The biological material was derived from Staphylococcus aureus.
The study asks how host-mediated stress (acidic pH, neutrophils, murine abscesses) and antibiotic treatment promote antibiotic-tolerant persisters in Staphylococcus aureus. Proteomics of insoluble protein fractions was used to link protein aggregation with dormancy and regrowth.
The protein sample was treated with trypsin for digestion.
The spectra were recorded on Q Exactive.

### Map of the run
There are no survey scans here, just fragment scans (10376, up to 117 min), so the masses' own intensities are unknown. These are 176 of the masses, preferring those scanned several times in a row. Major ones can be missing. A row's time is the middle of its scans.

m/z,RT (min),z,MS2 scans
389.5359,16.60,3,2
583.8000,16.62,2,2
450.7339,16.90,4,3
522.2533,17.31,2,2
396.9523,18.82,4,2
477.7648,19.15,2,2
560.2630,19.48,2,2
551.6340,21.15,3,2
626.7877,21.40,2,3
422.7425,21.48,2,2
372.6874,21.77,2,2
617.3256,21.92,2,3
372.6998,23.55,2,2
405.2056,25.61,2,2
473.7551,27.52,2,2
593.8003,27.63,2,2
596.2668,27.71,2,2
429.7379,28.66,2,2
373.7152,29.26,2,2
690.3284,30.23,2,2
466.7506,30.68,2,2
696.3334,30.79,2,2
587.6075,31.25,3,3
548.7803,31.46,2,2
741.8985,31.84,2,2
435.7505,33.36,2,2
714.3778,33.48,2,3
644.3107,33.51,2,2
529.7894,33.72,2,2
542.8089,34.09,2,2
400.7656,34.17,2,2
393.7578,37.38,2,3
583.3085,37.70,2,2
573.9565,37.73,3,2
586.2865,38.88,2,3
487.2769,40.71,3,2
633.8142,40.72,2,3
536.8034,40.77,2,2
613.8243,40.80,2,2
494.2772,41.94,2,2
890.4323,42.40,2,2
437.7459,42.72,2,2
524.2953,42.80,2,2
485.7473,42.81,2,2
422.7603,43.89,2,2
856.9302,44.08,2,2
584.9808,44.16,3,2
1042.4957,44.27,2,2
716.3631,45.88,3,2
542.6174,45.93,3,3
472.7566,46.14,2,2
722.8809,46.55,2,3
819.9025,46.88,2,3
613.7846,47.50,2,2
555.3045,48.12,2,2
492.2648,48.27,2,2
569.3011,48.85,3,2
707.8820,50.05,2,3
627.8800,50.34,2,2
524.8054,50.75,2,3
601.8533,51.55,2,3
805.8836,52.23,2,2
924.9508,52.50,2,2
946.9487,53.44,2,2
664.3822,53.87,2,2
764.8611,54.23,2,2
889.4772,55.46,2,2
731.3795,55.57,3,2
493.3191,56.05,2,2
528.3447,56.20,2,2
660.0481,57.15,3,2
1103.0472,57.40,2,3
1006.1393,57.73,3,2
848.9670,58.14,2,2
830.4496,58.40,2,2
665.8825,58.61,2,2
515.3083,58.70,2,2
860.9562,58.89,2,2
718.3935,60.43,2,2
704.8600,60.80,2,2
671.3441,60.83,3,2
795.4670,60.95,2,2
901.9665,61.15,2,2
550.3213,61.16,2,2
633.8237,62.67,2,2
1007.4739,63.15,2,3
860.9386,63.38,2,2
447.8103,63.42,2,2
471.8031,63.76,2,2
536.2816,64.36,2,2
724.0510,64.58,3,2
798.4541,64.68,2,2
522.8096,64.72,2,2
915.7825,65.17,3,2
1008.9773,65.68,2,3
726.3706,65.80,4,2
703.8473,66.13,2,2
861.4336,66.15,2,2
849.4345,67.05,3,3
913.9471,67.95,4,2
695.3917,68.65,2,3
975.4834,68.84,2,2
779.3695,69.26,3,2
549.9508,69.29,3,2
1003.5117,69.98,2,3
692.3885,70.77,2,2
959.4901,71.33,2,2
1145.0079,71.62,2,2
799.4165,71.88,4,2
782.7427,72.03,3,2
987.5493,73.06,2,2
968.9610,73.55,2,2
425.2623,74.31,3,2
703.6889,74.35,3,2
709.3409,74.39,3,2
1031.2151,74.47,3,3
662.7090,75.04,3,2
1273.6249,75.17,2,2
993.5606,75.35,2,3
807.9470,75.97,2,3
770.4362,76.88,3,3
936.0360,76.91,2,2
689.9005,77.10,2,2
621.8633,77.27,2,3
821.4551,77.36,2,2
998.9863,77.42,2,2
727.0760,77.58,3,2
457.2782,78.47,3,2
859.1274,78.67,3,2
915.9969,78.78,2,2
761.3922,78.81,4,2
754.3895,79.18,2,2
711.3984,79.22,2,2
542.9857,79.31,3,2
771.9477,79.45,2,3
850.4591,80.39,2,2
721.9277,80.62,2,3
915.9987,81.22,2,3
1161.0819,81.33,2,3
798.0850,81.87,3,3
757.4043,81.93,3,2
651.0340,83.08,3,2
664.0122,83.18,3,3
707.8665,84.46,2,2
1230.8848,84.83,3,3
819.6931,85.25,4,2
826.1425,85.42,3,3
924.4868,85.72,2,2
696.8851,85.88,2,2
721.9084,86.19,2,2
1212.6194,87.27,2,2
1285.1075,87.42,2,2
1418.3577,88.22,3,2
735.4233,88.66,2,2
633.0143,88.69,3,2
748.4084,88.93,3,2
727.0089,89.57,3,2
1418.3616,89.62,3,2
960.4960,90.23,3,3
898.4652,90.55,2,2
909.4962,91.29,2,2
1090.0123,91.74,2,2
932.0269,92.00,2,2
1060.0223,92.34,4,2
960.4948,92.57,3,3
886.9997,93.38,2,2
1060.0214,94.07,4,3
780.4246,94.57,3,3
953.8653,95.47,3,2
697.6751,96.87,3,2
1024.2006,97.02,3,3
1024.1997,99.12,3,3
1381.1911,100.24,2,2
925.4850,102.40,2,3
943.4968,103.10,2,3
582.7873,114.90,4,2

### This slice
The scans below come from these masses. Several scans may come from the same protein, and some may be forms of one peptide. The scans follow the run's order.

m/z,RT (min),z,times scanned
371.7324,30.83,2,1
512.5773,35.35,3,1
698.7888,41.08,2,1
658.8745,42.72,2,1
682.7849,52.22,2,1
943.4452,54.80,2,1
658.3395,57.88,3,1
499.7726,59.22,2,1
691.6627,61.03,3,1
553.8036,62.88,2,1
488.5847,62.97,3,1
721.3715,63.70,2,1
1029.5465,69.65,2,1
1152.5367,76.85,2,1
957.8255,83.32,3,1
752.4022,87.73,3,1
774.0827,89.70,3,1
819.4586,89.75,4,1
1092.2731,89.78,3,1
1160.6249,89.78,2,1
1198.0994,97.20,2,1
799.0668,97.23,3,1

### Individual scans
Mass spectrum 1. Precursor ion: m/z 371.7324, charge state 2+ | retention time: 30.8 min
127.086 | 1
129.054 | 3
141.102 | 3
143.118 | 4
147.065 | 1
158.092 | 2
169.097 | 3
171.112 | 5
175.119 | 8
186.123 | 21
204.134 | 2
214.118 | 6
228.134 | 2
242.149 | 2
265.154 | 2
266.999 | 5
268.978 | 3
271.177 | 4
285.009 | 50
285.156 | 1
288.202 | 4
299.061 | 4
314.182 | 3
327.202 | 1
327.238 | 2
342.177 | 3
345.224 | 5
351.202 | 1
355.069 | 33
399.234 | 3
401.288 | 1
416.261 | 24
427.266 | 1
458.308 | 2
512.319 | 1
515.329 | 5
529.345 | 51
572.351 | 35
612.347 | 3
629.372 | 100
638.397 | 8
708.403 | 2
Hits:
1. LGGGGLIR	99%
Protein: ABC transporter (QU38_10790, A0AA40JM40)
Explained peaks: y7 = 629.37; y6 = 572.35; y1 = 175.12; y5 = 515.33; b2 = 171.11; y2 = 288.20; a2 = 143.12; y2-NH3 = 271.18; a5 = 314.18; y7-NH3 = 612.35; b5 = 342.18; y4 = 458.31; b3 = 228.13; y1-NH3 = 158.09; b4 = 285.16; y3 = 401.29

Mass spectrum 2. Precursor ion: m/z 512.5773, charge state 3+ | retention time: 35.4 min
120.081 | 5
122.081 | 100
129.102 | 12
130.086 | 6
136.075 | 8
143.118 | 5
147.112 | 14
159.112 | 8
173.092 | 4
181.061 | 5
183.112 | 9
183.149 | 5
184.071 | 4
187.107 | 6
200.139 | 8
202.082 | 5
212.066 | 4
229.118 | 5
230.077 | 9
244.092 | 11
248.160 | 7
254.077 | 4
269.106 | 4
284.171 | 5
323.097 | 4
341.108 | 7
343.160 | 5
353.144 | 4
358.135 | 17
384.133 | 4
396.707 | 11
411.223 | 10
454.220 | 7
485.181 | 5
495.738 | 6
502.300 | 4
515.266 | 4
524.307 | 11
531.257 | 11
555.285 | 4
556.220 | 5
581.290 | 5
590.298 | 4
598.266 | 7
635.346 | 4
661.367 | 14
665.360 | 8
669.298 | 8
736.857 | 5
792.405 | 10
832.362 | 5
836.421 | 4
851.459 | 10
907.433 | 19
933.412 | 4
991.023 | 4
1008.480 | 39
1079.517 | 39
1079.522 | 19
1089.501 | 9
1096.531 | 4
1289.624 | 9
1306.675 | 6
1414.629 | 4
Hits:
1. NDQVATDMHLYTK	99%
Protein: Argininosuccinate lyase (argH, P63582)
Explained peaks: y8 = 1008.48; y9 = 1079.52; y7 = 907.43; b3 = 358.14; y5 = 661.37; y1 = 147.11; y1-H2O = 129.10; y6²⁺ = 396.71; internal DQ = 244.09; y4 = 524.31; y9-H2O²⁺ = 531.26; y3 = 411.22; y6 = 792.41; y11-NH3 = 1289.62; b2 = 230.08; immonium Y = 136.08; y7²⁺ = 454.22; b3-NH3 = 341.11; y2 = 248.16; y1-NH3 = 130.09; y8-H2O²⁺ = 495.74; a2 = 202.08; internal TDMH = 485.18; internal DQV = 343.16; internal AT = 173.09; internal DMH = 384.13; internal MH = 269.11; b2-H2O = 212.07

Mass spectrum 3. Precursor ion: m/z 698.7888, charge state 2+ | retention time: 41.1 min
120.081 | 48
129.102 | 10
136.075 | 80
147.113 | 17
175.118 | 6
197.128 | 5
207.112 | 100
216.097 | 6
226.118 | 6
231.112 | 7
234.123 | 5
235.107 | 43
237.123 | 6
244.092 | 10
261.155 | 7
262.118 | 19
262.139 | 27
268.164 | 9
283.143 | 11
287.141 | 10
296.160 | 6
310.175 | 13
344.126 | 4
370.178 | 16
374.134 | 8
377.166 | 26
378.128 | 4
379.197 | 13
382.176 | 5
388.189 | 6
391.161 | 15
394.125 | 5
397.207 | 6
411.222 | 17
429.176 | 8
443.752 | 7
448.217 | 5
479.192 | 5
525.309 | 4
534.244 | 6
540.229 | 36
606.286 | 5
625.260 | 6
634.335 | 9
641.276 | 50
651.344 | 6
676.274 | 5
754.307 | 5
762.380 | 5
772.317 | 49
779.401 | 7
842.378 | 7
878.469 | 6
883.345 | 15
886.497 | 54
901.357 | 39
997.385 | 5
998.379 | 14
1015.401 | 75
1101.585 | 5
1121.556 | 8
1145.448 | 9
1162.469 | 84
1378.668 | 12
Hits:
1. AYFNEMTYDDK	99%
Protein: Ribosomal protein L11 methyltransferase (prmA, P0A0P5)
Explained peaks: a2 = 207.11; y9 = 1162.47; immonium Y = 136.08; y8 = 1015.40; y5 = 641.28; y6 = 772.32; immonium F = 120.08; b2 = 235.11; y7 = 901.36; y4 = 540.23; y2 = 262.14; y3 = 377.17; internal FN = 262.12; y1 = 147.11; y7-H2O = 883.35; y8-NH3 = 998.38; internal NE = 244.09; y1-H2O = 129.10; y9-NH3 = 1145.45; b5 = 625.26; internal NE-CO = 216.10; y8-H2O = 997.39; internal FN-CO = 234.12; b3 = 382.18; b4-NH3 = 479.19; internal YDD = 394.13; y6-H2O = 754.31
Likely interfering peptide: QFDQVQNYINK (2+), giving y2 = 261.16; b3 = 391.16; y5 = 651.34; y6 = 779.40; y7 = 878.47; y9 = 1121.56

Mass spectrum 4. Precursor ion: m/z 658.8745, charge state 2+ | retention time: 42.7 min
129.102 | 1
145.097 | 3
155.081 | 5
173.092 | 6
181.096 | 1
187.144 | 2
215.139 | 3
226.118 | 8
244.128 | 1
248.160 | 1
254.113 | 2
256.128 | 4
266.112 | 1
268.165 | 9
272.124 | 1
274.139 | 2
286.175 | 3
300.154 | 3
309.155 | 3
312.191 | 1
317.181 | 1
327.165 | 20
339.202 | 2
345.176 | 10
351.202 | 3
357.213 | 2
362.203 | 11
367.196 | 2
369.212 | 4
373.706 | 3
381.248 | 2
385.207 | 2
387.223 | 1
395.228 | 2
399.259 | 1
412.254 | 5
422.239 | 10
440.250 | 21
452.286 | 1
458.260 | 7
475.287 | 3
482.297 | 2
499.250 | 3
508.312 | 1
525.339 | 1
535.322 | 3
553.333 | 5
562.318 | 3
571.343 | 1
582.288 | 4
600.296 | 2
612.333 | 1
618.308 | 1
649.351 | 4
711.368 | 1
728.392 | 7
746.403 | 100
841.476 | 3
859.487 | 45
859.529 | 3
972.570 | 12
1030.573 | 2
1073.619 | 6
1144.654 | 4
Hits:
1. ATATIIPSSINTK	99%
Protein: UPF0312 protein SAV2687 (SAV2687, Q99QV4)
Explained peaks: y7 = 746.40; y8 = 859.49; b5-H2O = 440.25; b4-H2O = 327.17; y9 = 972.57; y3 = 362.20; b4 = 345.18; internal ATI-H2O = 268.17; b3-H2O = 226.12; b5 = 458.26; y7-H2O = 728.39; y10 = 1073.62; b2 = 173.09; b2-H2O = 155.08; b6-H2O = 553.33; internal TAT-H2O = 256.13; y6 = 649.35; y11 = 1144.65; internal ATI = 286.18; a2 = 145.10; y5 = 562.32; y8-H2O = 841.48; internal TI = 215.14; internal PSSIN = 499.25; y7²⁺ = 373.71; y4 = 475.29; internal TI-CO = 187.14; internal IPSS = 385.21; internal PSS-H2O = 254.11; internal TAT = 274.14; internal PSSINT = 600.30; internal ATII = 399.26; internal TATI = 387.22; internal PSS = 272.12; y1-H2O = 129.10; b6 = 571.34; b3 = 244.13; a4 = 317.18; y2 = 248.16

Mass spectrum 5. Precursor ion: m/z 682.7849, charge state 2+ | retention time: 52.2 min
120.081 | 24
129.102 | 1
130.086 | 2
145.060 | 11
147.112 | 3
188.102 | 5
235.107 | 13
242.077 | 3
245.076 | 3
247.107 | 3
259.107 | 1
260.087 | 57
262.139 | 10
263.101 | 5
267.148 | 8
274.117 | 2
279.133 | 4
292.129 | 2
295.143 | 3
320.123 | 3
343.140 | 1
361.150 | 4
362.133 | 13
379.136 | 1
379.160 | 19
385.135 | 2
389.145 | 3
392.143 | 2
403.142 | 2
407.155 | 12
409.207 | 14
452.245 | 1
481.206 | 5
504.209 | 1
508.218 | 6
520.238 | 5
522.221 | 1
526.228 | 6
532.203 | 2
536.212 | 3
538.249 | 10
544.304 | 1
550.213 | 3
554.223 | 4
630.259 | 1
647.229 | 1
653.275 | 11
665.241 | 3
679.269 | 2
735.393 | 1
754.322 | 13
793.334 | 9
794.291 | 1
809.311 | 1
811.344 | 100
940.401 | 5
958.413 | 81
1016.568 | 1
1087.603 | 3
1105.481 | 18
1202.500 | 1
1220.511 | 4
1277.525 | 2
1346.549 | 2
Hits:
1. SGDFFGTDEFDK	99%
Protein: UPF0312 protein SAV2687 (SAV2687, Q99QV4)
Explained peaks: y7 = 811.34; y8 = 958.41; b3 = 260.09; immonium F = 120.08; a4 = 379.16; y9 = 1105.48; y3 = 409.21; internal DF-CO = 235.11; y6 = 754.32; b4 = 407.16; b2 = 145.06; y5 = 653.28; y4 = 538.25; y2 = 262.14; y7-H2O = 793.33; internal FF-CO = 267.15; a5 = 526.23; y4-H2O = 520.24; y8-H2O = 940.40; internal DF = 263.10; y10 = 1220.51; b5 = 554.22; y1 = 147.11; internal FF = 295.14; internal DE = 245.08; b4-H2O = 389.15; internal GDF = 320.12; b5-H2O = 536.21; b3-H2O = 242.08; y11 = 1277.53; y1-NH3 = 130.09; internal DEF = 392.14; internal GTDE = 403.14; y1-H2O = 129.10; y11-H2O²⁺ = 630.26; y10-H2O = 1202.50; b8-H2O = 809.31

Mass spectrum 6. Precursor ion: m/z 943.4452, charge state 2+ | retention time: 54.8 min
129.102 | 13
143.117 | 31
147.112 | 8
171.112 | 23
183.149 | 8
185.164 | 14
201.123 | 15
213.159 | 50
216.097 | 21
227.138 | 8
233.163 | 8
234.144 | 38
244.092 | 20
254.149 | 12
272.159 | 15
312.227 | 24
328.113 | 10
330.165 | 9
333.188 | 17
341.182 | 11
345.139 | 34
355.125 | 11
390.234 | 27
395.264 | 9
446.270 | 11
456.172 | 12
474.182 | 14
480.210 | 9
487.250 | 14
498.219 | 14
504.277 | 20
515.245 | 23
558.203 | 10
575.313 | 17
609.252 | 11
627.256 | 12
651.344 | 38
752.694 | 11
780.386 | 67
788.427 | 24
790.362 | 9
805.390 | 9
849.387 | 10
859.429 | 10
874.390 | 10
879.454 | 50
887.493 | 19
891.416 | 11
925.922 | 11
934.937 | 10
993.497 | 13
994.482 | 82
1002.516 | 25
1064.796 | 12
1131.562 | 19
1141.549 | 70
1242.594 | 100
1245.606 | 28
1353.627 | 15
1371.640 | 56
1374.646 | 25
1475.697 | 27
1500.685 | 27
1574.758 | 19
Hits:
1. GITNEETFDVEFNGVSK	99%
Protein: UPF0312 protein SAV2687 (SAV2687, Q99QV4)
Explained peaks: y11 = 1242.59; y9 = 994.48; y10 = 1141.55; y7 = 780.39; y12 = 1371.64; y8 = 879.45; y6 = 651.34; y2 = 234.14; internal TNE = 345.14; a2 = 143.12; y4 = 390.23; y13 = 1500.69; b5 = 515.25; b2 = 171.11; internal TN = 216.10; internal NE = 244.09; y5 = 504.28; y12-H2O = 1353.63; b3 = 272.16; b5-NH3 = 498.22; y5-NH3 = 487.25; internal TNEE = 474.18; y1-H2O = 129.10; b3-H2O = 254.15; b6-NH3 = 627.26; prec-NH3²⁺ = 934.94; y15-H2O²⁺ = 849.39; b8-H2O = 874.39; y1 = 147.11

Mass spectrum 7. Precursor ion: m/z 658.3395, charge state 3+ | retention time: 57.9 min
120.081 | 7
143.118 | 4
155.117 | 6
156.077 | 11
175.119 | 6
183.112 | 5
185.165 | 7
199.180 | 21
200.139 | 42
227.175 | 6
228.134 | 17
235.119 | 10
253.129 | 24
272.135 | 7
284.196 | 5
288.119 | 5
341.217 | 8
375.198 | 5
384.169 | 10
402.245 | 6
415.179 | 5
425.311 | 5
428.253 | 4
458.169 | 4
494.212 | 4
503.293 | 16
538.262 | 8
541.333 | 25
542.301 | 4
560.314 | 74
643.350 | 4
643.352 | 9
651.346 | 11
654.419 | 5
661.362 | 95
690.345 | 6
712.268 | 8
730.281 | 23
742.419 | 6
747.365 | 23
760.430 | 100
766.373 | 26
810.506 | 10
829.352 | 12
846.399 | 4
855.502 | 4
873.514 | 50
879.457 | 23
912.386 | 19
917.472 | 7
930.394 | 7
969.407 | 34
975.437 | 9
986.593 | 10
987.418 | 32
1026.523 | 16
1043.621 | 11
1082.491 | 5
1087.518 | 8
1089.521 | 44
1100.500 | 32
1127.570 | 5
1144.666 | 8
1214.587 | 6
Hits:
1. NPMDGSQVTGIIVTGTINR	98%
Protein: a variant or close relative of UPF0312 protein SAV2687 (SAV2687, Q99QV4)
Explained peaks: y7 = 760.43; y6 = 661.36; y5 = 560.31; y8 = 873.51; internal QV-CO = 200.14; b10-H2O = 969.41; b10 = 987.42; b11 = 1100.50; b7 = 730.28; internal II-CO = 199.18; b9-H2O = 912.39; internal QV = 228.13; y4 = 503.29; b8 = 829.35; y10 = 1043.62; y9 = 986.59; y6-H2O = 643.35; b7-H2O = 712.27; y11 = 1144.67; y2-NH3 = 272.14; b9 = 930.39; y7-H2O = 742.42; internal II = 227.18; y3 = 402.25; y1 = 175.12; b11-H2O = 1082.49; internal GII = 284.20; y8-H2O²⁺ = 428.25; y8-H2O = 855.50; y5-H2O = 542.30; b4 = 458.17
Likely interfering peptide: TSTFLDIYAER (2+), giving y3 = 375.20; y4 = 538.26; y5 = 651.35; y6 = 766.37; y7 = 879.46; y8 = 1026.52; y9 = 1127.57

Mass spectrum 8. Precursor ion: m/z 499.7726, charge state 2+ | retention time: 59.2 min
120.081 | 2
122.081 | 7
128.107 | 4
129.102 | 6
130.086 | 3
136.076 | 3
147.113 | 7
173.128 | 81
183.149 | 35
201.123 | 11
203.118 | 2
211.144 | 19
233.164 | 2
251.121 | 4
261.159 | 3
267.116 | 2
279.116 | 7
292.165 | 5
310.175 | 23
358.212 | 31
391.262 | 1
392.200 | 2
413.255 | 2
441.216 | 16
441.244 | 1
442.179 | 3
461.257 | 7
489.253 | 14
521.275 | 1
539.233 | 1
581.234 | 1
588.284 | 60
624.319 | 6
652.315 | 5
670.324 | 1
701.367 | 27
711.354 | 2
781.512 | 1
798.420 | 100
Hits:
1. SIPIFMYK	99%
Protein: N-acetylglucosaminyldiphosphoundecaprenol N-acetyl-beta-D-mannosaminyltransferase (tarA, Q9LC45)
Explained peaks: y6 = 798.42; a2 = 173.13; y4 = 588.28; internal IP-CO = 183.15; internal PIF = 358.21; y5 = 701.37; y2 = 310.18; internal IP = 211.14; y3 = 441.22; internal PIFM = 489.25; b2 = 201.12; internal FM = 279.12; y1 = 147.11; y1-H2O = 129.10; internal PIFMY = 652.32; y2-H2O = 292.17; internal FM-CO = 251.12; immonium Y = 136.08; internal IF = 261.16; internal FMY = 442.18; y1-NH3 = 130.09; internal IFM = 392.20; immonium F = 120.08; internal IF-CO = 233.16

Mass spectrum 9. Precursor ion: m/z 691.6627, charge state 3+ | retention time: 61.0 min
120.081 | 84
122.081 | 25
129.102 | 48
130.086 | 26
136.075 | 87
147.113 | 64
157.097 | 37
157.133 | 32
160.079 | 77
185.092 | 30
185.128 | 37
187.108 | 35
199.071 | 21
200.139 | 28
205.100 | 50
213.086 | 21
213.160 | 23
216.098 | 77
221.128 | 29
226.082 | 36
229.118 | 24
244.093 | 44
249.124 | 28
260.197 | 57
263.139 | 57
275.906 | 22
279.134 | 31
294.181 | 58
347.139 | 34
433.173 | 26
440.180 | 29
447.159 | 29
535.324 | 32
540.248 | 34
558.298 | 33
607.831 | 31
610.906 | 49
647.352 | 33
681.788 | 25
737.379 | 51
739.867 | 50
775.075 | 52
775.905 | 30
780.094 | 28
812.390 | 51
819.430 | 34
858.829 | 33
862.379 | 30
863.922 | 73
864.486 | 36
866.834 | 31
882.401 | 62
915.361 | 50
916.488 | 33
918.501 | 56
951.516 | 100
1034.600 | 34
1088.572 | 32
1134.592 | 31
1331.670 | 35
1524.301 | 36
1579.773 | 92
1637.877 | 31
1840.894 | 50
Hits:
1. MTNFTFDGAHSSLEFQIK	99%
Protein: UPF0312 protein SAV2687 (SAV2687, Q99QV4)
Explained peaks: y8 = 951.52; y14 = 1579.77; immonium F = 120.08; y15²⁺ = 863.92; y1 = 147.11; y2 = 260.20; a2 = 205.10; y13²⁺ = 739.87; y16 = 1840.89; y1-H2O = 129.10; internal DGA = 244.09; y7 = 864.49; y12 = 1331.67; b3 = 347.14; y4 = 535.32; y9 = 1088.57; y1-NH3 = 130.09

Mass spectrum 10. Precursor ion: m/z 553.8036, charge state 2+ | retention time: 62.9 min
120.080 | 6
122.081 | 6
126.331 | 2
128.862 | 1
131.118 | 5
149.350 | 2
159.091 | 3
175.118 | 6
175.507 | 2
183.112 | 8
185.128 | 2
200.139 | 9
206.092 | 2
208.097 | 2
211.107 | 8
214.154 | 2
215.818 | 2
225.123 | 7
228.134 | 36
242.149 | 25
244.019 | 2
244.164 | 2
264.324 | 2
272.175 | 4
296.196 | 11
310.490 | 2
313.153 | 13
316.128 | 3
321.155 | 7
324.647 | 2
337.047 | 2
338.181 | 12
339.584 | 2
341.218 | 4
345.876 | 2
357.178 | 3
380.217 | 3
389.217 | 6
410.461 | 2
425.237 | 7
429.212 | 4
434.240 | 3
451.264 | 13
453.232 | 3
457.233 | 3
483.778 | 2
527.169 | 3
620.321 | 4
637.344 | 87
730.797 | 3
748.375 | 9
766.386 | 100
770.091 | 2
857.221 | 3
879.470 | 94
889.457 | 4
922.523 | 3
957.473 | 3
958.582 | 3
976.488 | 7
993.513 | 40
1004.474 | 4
Hits:
1. LNIEWIYR	99%
Protein: N-acetylglucosaminyldiphosphoundecaprenol N-acetyl-beta-D-mannosaminyltransferase (tarA, Q9LC45)
Explained peaks: y5 = 766.39; y6 = 879.47; y4 = 637.34; y7 = 993.51; b2 = 228.13; y3 = 451.26; y2 = 338.18; a2 = 200.14; y5-H2O = 748.38; b2-NH3 = 211.11; y2-NH3 = 321.16; y7-NH3 = 976.49; y1 = 175.12; y4-NH3 = 620.32; internal IEW = 429.21; b3 = 341.22; b4-NH3 = 453.23; immonium W = 159.09; y3-NH3 = 434.24; internal EW = 316.13; internal NIE = 357.18

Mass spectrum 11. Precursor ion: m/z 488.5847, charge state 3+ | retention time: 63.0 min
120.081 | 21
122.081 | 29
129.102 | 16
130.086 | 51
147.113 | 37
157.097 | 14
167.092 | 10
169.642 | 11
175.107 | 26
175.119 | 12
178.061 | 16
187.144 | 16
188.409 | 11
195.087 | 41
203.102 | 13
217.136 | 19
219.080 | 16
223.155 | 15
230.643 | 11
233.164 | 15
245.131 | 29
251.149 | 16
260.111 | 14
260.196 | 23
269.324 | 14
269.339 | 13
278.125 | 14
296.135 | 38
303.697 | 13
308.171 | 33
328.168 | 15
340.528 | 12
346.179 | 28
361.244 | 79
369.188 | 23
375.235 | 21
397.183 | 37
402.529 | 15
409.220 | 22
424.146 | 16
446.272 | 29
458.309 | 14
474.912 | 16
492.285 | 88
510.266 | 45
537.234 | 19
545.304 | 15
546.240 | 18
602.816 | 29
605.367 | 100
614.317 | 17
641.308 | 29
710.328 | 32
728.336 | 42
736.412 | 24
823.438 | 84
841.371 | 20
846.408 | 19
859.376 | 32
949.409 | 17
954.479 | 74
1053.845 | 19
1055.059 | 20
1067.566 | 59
Hits:
1. TTGHLMSMLMTLK	99%
Protein: Argininosuccinate lyase (argH, P63582)
Explained peaks: y5 = 605.37; y4 = 492.29; y7 = 823.44; y3 = 361.24; y8 = 954.48; y9 = 1067.57; y1-NH3 = 130.09; b5 = 510.27; b7 = 728.34; internal GH = 195.09; internal TGH = 296.14; b4 = 397.18; y1 = 147.11; internal GHL = 308.17; b8 = 859.38; b7-H2O = 710.33; y10²⁺ = 602.82; internal LM = 245.13; b6 = 641.31; internal LMT = 346.18; a2 = 175.11; y6 = 736.41; y2 = 260.20; a4 = 369.19; internal TGHL = 409.22; b8-H2O = 841.37; internal LM-CO = 217.14; internal HL = 251.15; y1-H2O = 129.10; internal MS = 219.08; internal LMT-H2O = 328.17; internal HL-CO = 223.16; internal TGH-H2O = 278.13; b2 = 203.10; internal GH-CO = 167.09

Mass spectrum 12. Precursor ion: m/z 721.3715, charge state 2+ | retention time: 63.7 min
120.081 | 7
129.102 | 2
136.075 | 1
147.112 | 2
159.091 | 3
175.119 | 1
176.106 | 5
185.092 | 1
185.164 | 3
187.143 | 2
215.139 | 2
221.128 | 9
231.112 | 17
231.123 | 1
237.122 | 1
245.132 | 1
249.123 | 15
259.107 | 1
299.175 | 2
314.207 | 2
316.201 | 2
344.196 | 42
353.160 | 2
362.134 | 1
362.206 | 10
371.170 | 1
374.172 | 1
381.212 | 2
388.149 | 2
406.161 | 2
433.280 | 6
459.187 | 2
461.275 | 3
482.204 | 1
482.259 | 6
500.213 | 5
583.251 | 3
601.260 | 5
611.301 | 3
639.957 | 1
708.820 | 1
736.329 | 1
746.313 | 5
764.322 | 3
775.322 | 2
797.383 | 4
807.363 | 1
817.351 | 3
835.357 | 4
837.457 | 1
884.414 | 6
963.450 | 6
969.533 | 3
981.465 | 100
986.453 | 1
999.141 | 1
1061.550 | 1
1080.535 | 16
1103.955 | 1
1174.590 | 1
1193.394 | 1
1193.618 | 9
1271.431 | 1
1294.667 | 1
Hits:
1. FTIVPSWETYAK	99%
Protein: Ribosomal protein L11 methyltransferase (prmA, P0A0P5)
Explained peaks: y8 = 981.47; b3-H2O = 344.20; b2-H2O = 231.11; y9 = 1080.54; b2 = 249.12; b3 = 362.21; y10 = 1193.62; a2 = 221.13; immonium F = 120.08; a4 = 433.28; y4 = 482.26; y8-H2O = 963.45; y7 = 884.41; internal PSWET = 601.26; internal PSWE = 500.21; y6 = 797.38; internal PSWETY = 764.32; immonium W = 159.09; b4 = 461.28; y5 = 611.30; internal TI = 215.14; y3 = 381.21; y1 = 147.11; internal PSW-H2O = 353.16; internal TI-CO = 187.14; y1-H2O = 129.10; internal TIV = 314.21; internal PSW = 371.17; immonium Y = 136.08; y11 = 1294.67; internal PS = 185.09

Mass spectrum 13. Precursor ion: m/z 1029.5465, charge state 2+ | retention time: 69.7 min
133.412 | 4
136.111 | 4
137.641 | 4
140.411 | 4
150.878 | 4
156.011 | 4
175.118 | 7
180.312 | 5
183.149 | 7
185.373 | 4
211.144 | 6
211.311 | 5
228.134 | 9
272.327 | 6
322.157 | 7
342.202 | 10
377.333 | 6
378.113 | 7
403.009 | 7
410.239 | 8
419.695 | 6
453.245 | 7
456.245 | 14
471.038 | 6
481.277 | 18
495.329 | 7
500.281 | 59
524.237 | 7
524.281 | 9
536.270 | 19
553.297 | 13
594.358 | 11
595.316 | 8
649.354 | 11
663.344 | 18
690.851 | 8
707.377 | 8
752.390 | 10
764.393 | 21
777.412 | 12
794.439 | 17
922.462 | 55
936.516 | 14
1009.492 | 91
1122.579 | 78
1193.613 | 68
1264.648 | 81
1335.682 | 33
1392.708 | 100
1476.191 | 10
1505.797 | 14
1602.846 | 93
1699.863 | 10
Hits:
1. IDINPLGAAALSGTTYPIDR	99%
Protein: Argininosuccinate lyase (argH, P63582)
Explained peaks: y14 = 1392.71; y16 = 1602.85; y9 = 1009.49; y12 = 1264.65; y10 = 1122.58; y11 = 1193.61; y4 = 500.28; y8 = 922.46; y13 = 1335.68; y6 = 764.39; b5-NH3 = 536.27; y5 = 663.34; internal PLGAAA = 481.28; b8 = 794.44; b4 = 456.25; y15 = 1505.80; b10 = 936.52; b5 = 553.30; b8-NH3 = 777.41; b6-NH3 = 649.35; y17-NH3 = 1699.86; b3 = 342.20; internal IN = 228.13; internal PLGAA = 410.24; y1 = 175.12; internal PL-CO = 183.15; internal PL = 211.14

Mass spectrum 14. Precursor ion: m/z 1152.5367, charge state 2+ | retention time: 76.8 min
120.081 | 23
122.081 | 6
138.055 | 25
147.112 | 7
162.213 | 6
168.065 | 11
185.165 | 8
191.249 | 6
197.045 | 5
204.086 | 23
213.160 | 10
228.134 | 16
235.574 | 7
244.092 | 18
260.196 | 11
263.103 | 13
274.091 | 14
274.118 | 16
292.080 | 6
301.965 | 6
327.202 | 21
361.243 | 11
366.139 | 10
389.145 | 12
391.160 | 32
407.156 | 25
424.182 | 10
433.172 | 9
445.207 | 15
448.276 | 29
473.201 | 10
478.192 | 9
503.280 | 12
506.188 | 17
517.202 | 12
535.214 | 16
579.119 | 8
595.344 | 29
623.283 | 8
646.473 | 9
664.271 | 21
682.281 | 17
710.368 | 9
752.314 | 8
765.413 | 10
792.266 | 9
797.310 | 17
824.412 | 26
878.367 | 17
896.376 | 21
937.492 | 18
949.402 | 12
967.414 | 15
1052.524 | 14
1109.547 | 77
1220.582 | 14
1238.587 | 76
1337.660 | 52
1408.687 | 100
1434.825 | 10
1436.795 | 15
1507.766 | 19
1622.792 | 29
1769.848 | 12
Hits:
1. GSFDQFDVAVEGDINDFSTLK	99%
Protein: UPF0312 protein SAV2687 (SAV2687, Q99QV4)
Explained peaks: y13 = 1408.69; y10 = 1109.55; y11 = 1238.59; y12 = 1337.66; internal FDQ = 391.16; y15 = 1622.79; y5 = 595.34; y4 = 448.28; y7 = 824.41; b4 = 407.16; immonium F = 120.08; b8 = 896.38; b6-H2O = 664.27; y14 = 1507.77; internal DQ = 244.09; y8 = 937.49; b7 = 797.31; b6 = 682.28; internal DQFD = 506.19; b8-H2O = 878.37; internal IN = 228.13; b5 = 535.21; b3-H2O = 274.12; b9 = 967.41; y9 = 1052.52; y11-H2O = 1220.58; internal FD = 263.10; b5-H2O = 517.20; b9-H2O = 949.40; y16 = 1769.85; b4-H2O = 389.15; y2 = 260.20; y3 = 361.24; y6 = 710.37; internal SFDQ = 478.19; y1 = 147.11

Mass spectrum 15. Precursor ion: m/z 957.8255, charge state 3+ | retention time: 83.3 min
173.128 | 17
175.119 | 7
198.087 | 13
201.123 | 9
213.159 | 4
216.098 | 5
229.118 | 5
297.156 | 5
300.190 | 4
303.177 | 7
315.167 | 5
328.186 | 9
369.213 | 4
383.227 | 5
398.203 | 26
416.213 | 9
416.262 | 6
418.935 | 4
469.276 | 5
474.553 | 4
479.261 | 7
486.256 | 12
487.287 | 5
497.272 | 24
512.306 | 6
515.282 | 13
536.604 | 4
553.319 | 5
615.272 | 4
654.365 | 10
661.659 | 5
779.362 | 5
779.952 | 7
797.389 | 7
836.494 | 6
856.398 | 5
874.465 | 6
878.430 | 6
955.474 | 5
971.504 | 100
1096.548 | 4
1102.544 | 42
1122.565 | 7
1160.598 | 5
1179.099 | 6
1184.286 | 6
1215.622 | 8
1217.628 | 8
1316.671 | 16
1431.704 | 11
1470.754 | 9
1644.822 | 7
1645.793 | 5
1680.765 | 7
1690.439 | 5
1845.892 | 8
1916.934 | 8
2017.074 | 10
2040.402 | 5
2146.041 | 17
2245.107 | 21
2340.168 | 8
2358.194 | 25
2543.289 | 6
Hits:
1. SLQSVIVDIASNNVDTIMPGYTHLQR	99%
Protein: Argininosuccinate lyase (argH, P63582)
Explained peaks: y8 = 971.50; y9 = 1102.54; b4-H2O = 398.20; b5-H2O = 497.27; a2 = 173.13; y11 = 1316.67; internal QS-H2O = 198.09; b5 = 515.28; y8²⁺ = 486.26; y12 = 1431.70; y5 = 654.37; b2 = 201.12; b4 = 416.21; internal IVD = 328.19; y10 = 1215.62; y16 = 1845.89; y21-NH3 = 2340.17; y17 = 1916.93; y1 = 175.12; y20²⁺ = 1122.57; y2 = 303.18; y14 = 1644.82; y21²⁺ = 1179.10; y23 = 2543.29; y3 = 416.26; internal QS = 216.10; y4 = 553.32; a5 = 487.29; internal QSV-H2O = 297.16; internal DI = 229.12; internal QSV = 315.17; internal VI = 213.16; internal SVI = 300.19

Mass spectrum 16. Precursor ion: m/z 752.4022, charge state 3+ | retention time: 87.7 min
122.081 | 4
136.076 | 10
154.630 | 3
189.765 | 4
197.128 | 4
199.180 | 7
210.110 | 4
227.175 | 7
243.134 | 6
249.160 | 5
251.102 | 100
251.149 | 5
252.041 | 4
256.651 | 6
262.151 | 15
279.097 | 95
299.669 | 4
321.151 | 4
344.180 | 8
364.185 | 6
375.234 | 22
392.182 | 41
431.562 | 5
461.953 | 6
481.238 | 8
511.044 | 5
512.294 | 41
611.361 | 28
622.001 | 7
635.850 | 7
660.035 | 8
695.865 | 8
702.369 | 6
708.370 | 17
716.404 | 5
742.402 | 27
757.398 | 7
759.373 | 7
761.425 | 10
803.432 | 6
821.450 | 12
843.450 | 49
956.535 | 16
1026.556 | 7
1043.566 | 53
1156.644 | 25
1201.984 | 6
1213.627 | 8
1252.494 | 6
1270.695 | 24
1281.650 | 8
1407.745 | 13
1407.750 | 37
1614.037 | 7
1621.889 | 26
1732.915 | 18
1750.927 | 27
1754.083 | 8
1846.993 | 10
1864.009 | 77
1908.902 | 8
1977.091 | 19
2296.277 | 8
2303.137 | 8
Hits:
1. DYIIETLHNISLTMVHLSR	99%
Protein: Argininosuccinate lyase (argH, P63582)
Explained peaks: a2 = 251.10; b2 = 279.10; y16 = 1864.01; y9 = 1043.57; y7 = 843.45; y4 = 512.29; b3 = 392.18; y12 = 1407.75; y5 = 611.36; y15 = 1750.93; y6 = 742.40; y14 = 1621.89; y10 = 1156.64; y11 = 1270.70; y3 = 375.23; y17 = 1977.09; y15-H2O = 1732.92; y8 = 956.54; y2 = 262.15; immonium Y = 136.08; y16-NH3 = 1846.99; internal IET = 344.18; b11-H2O = 1281.65; internal ETLH = 481.24; y12-NH3²⁺ = 695.87; internal II-CO = 199.18; b13²⁺ = 757.40; internal II = 227.18; y11²⁺ = 635.85; y4²⁺ = 256.65; internal IE = 243.13; a3 = 364.19; internal LH = 251.15

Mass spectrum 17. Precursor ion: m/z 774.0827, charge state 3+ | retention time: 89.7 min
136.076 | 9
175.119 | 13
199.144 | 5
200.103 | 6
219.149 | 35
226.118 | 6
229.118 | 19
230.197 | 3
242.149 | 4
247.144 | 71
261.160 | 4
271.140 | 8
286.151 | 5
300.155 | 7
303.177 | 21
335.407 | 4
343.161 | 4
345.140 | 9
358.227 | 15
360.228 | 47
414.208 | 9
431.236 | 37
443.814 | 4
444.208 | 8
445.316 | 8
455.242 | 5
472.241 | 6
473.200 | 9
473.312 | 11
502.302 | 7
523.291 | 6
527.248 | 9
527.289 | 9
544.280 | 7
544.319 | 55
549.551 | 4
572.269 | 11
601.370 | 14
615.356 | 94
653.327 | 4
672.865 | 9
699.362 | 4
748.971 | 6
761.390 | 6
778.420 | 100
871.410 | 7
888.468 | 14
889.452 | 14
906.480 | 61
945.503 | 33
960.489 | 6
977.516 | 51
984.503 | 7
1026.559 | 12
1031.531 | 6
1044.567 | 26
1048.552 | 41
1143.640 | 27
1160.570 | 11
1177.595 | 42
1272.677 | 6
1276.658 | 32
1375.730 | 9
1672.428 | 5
Hits:
1. VFLLGATNEVVEAAQYALQQR	99%
Protein: N-acetylglucosaminyldiphosphoundecaprenol N-acetyl-beta-D-mannosaminyltransferase (tarA, Q9LC45)
Explained peaks: y6 = 778.42; y5 = 615.36; b2 = 247.14; y7 = 906.48; y4 = 544.32; y8 = 977.52; b3 = 360.23; y10 = 1177.60; y9 = 1048.55; y3 = 431.24; a2 = 219.15; b9 = 945.50; y11 = 1276.66; b11 = 1143.64; b10 = 1044.57; y2 = 303.18; internal EV = 229.12; b6 = 601.37; y7-NH3 = 889.45; y1 = 175.12; b10-H2O = 1026.56; b4 = 473.31; y10-NH3 = 1160.57; internal TNE = 345.14; immonium Y = 136.08; y12 = 1375.73; y3-NH3 = 414.21; y4-NH3 = 527.29; internal TNEV = 444.21; a4 = 445.32; internal AAQ = 271.14; internal VEA = 300.16; y8-NH3 = 960.49; b12 = 1272.68; internal AQ = 200.10; y6-NH3 = 761.39; y9-NH3 = 1031.53; y2-NH3 = 286.15; internal VV = 199.14; internal LQ = 242.15; internal NEV = 343.16; internal FL = 261.16

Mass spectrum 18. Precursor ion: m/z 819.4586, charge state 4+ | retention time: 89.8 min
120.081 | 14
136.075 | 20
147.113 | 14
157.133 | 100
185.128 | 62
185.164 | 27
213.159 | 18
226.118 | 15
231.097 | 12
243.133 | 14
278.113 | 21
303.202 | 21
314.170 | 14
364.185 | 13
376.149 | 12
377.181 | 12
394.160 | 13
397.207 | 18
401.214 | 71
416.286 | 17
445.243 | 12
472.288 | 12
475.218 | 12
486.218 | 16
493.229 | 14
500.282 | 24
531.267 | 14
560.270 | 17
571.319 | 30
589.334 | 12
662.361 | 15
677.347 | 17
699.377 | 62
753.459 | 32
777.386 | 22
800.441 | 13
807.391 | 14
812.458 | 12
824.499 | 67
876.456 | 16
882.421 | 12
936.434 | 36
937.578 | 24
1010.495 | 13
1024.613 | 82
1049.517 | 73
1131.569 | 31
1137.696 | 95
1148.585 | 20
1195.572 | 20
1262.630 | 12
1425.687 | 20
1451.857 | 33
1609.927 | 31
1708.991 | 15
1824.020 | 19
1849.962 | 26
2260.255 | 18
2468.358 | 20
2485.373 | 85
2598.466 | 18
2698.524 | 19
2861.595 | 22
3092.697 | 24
Hits:
1. AIETYVLPQHSVIDVGTGSGILSIASHLIGVK	99%
Protein: Ribosomal protein L11 methyltransferase (prmA, P0A0P5)
Explained peaks: a2 = 157.13; y11 = 1137.70; y25 = 2485.37; y10 = 1024.61; y8 = 824.50; b2 = 185.13; y15 = 1451.86; y7 = 753.46; y17 = 1609.93; internal VL-CO = 185.16; y9 = 937.58; y3 = 303.20; immonium Y = 136.08; y25-NH3 = 2468.36; y19 = 1824.02; y23 = 2260.26; y26 = 2598.47; b4-H2O = 397.21; internal VL = 213.16; b6 = 677.35; y4 = 416.29; b5-H2O = 560.27; internal PQ = 226.12; internal PQHSVI = 662.36; y18 = 1708.99; internal ETYV = 493.23; internal IE = 243.13; y1 = 147.11; b3 = 314.17; internal TYV = 364.19; internal ETY = 394.16; internal ET = 231.10; internal ETY-H2O = 376.15

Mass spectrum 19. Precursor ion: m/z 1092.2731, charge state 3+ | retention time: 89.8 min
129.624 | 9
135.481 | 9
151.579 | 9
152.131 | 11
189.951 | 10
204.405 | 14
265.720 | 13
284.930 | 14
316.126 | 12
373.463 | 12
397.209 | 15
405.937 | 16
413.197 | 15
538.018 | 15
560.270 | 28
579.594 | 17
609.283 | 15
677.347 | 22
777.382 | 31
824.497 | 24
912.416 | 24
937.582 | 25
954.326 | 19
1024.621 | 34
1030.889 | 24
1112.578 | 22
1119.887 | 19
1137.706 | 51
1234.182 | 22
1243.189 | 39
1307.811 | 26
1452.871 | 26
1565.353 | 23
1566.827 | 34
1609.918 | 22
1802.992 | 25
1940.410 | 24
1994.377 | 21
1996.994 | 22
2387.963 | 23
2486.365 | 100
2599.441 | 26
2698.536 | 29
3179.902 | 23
The same neutral mass as scan 18, at another charge and at about the same time. Shared peaks include scan 18's b6, y8, y9, y10, y11 and y17.
Hits:
1. AIETYVLPQHSVIDVGTGSGILSIASHLIGVK	90%
Protein: Ribosomal protein L11 methyltransferase (prmA, P0A0P5)
Explained peaks: y11 = 1137.71; y25²⁺ = 1243.19; y10 = 1024.62; b14 = 1566.83; b5-H2O = 560.27; y13 = 1307.81; y9 = 937.58; y8 = 824.50; y25-H2O²⁺ = 1234.18; b6 = 677.35; y17 = 1609.92; b4-H2O = 397.21

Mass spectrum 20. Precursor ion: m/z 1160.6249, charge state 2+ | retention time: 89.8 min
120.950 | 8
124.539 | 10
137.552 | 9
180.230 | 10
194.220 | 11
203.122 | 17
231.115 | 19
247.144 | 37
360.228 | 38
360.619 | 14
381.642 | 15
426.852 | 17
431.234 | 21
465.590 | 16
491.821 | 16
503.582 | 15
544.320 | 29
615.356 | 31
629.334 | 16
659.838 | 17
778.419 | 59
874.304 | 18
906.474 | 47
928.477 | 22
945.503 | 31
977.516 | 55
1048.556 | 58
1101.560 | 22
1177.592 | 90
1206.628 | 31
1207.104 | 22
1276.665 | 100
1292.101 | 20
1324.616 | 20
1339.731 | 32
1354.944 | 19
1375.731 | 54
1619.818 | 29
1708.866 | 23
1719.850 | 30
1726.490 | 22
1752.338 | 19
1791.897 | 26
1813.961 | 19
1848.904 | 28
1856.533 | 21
The same neutral mass as scan 17, in a different charge state and at about the same time. Recurring here: that scan's y5, y6, y7, y8, y9, y10, y11 and y12.
Hits:
1. VFLLGATNEVVEAAQYALQQR	90%
Protein: N-acetylglucosaminyldiphosphoundecaprenol N-acetyl-beta-D-mannosaminyltransferase (tarA, Q9LC45)
Explained peaks: y11 = 1276.67; y10 = 1177.59; y6 = 778.42; y9 = 1048.56; y8 = 977.52; y12 = 1375.73; y7 = 906.47; b3 = 360.23; b2 = 247.14; y5 = 615.36; b9 = 945.50; y15 = 1719.85; y4 = 544.32; b9-NH3 = 928.48; y3 = 431.23

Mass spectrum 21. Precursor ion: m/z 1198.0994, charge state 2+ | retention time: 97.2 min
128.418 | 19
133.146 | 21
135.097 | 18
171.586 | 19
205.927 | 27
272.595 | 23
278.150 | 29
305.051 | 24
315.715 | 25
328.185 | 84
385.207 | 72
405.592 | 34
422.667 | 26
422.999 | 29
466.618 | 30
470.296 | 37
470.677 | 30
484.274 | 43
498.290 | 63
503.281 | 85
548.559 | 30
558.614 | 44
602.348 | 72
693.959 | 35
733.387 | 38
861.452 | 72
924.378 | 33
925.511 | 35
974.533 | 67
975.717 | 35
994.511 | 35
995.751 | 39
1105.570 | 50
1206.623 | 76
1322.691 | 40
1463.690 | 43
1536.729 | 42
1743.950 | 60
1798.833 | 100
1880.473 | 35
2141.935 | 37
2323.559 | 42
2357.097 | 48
Hits:
1. VDILGVDFDNTTMLQMVENIK	98%
Protein: N-acetylglucosaminyldiphosphoundecaprenol N-acetyl-beta-D-mannosaminyltransferase (tarA, Q9LC45)
Explained peaks: y15 = 1798.83; y4 = 503.28; b3 = 328.19; y10 = 1206.62; y5 = 602.35; y7 = 861.45; internal LGVD = 385.21; y8 = 974.53; b5 = 498.29; y9 = 1105.57; y13 = 1536.73; y6 = 733.39; a5 = 470.30

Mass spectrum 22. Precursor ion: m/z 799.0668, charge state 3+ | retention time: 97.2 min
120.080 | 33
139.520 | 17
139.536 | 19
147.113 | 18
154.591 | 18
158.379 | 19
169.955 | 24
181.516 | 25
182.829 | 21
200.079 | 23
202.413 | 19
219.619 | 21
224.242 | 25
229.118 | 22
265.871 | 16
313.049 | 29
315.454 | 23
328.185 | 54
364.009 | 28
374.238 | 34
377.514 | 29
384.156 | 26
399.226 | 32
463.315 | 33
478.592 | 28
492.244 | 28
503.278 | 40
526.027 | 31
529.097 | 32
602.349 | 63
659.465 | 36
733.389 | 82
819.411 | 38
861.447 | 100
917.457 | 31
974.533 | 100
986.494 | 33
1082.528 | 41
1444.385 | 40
The same neutral mass as scan 21, in a different charge state and at about the same time. Shared peaks include that scan's b3, y4, y5, y6, y7 and y8.
Hits:
1. VDILGVDFDNTTMLQMVENIK	90%
Protein: N-acetylglucosaminyldiphosphoundecaprenol N-acetyl-beta-D-mannosaminyltransferase (tarA, Q9LC45)
Explained peaks: y7 = 861.45; y8 = 974.53; y6 = 733.39; y5 = 602.35; b3 = 328.19; y19-NH3²⁺ = 1082.53; y4 = 503.28; y3 = 374.24; immonium F = 120.08; internal DI = 229.12; y1 = 147.11

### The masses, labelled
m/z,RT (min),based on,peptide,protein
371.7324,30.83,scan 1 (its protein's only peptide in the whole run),LGGGGLIR,ABC transporter (A0AA40JM40) (rests on one peptide)
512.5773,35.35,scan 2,NDQVATDMHLYTK,argH
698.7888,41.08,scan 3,AYFNEMTYDDK,prmA
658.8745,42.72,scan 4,ATATIIPSSINTK,SAV2687
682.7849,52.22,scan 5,SGDFFGTDEFDK,SAV2687
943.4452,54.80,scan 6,GITNEETFDVEFNGVSK,SAV2687
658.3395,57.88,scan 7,NPMDGSQVTGIIVTGTINR,a variant or close relative of SAV2687
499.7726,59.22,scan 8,SIPIFMYK,tarA
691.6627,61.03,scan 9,MTNFTFDGAHSSLEFQIK,SAV2687
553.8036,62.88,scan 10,LNIEWIYR,tarA
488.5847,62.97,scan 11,TTGHLMSMLMTLK,argH
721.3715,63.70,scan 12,FTIVPSWETYAK,prmA
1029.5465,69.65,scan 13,IDINPLGAAALSGTTYPIDR,argH
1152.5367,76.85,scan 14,GSFDQFDVAVEGDINDFSTLK,SAV2687
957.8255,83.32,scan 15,SLQSVIVDIASNNVDTIMPGYTHLQR,argH
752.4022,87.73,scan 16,DYIIETLHNISLTMVHLSR,argH
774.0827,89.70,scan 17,VFLLGATNEVVEAAQYALQQR,tarA
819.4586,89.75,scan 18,AIETYVLPQHSVIDVGTGSGILSIASHLIGVK,prmA
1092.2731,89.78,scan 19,AIETYVLPQHSVIDVGTGSGILSIASHLIGVK,prmA
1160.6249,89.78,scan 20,VFLLGATNEVVEAAQYALQQR,tarA
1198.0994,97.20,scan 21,VDILGVDFDNTTMLQMVENIK,tarA
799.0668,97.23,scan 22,VDILGVDFDNTTMLQMVENIK,tarA

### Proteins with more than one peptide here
- Scans 2, 11, 13, 15 and 16: 5 peptides of Argininosuccinate lyase (argH, P63582). These scans cover residues 111-123, 135-160, 191-210, 234-252 and 300-312 of its 459 residues.
- Scans 3, 12, 18 and 19: 3 peptides of Ribosomal protein L11 methyltransferase (prmA, P0A0P5). These scans cover residues 66-76, 125-136 and 166-197 of its 312 residues.
- Scans 4, 5, 6, 7, 9 and 14: 6 peptides of UPF0312 protein SAV2687 (SAV2687, Q99QV4) or of its close relatives.
- Scans 8, 10, 17, 20, 21 and 22: 4 peptides of N-acetylglucosaminyldiphosphoundecaprenol N-acetyl-beta-D-mannosaminyltransferase (tarA, Q9LC45). These scans cover residues 12-32, 114-134, 215-222 and 235-242 of its 254 residues.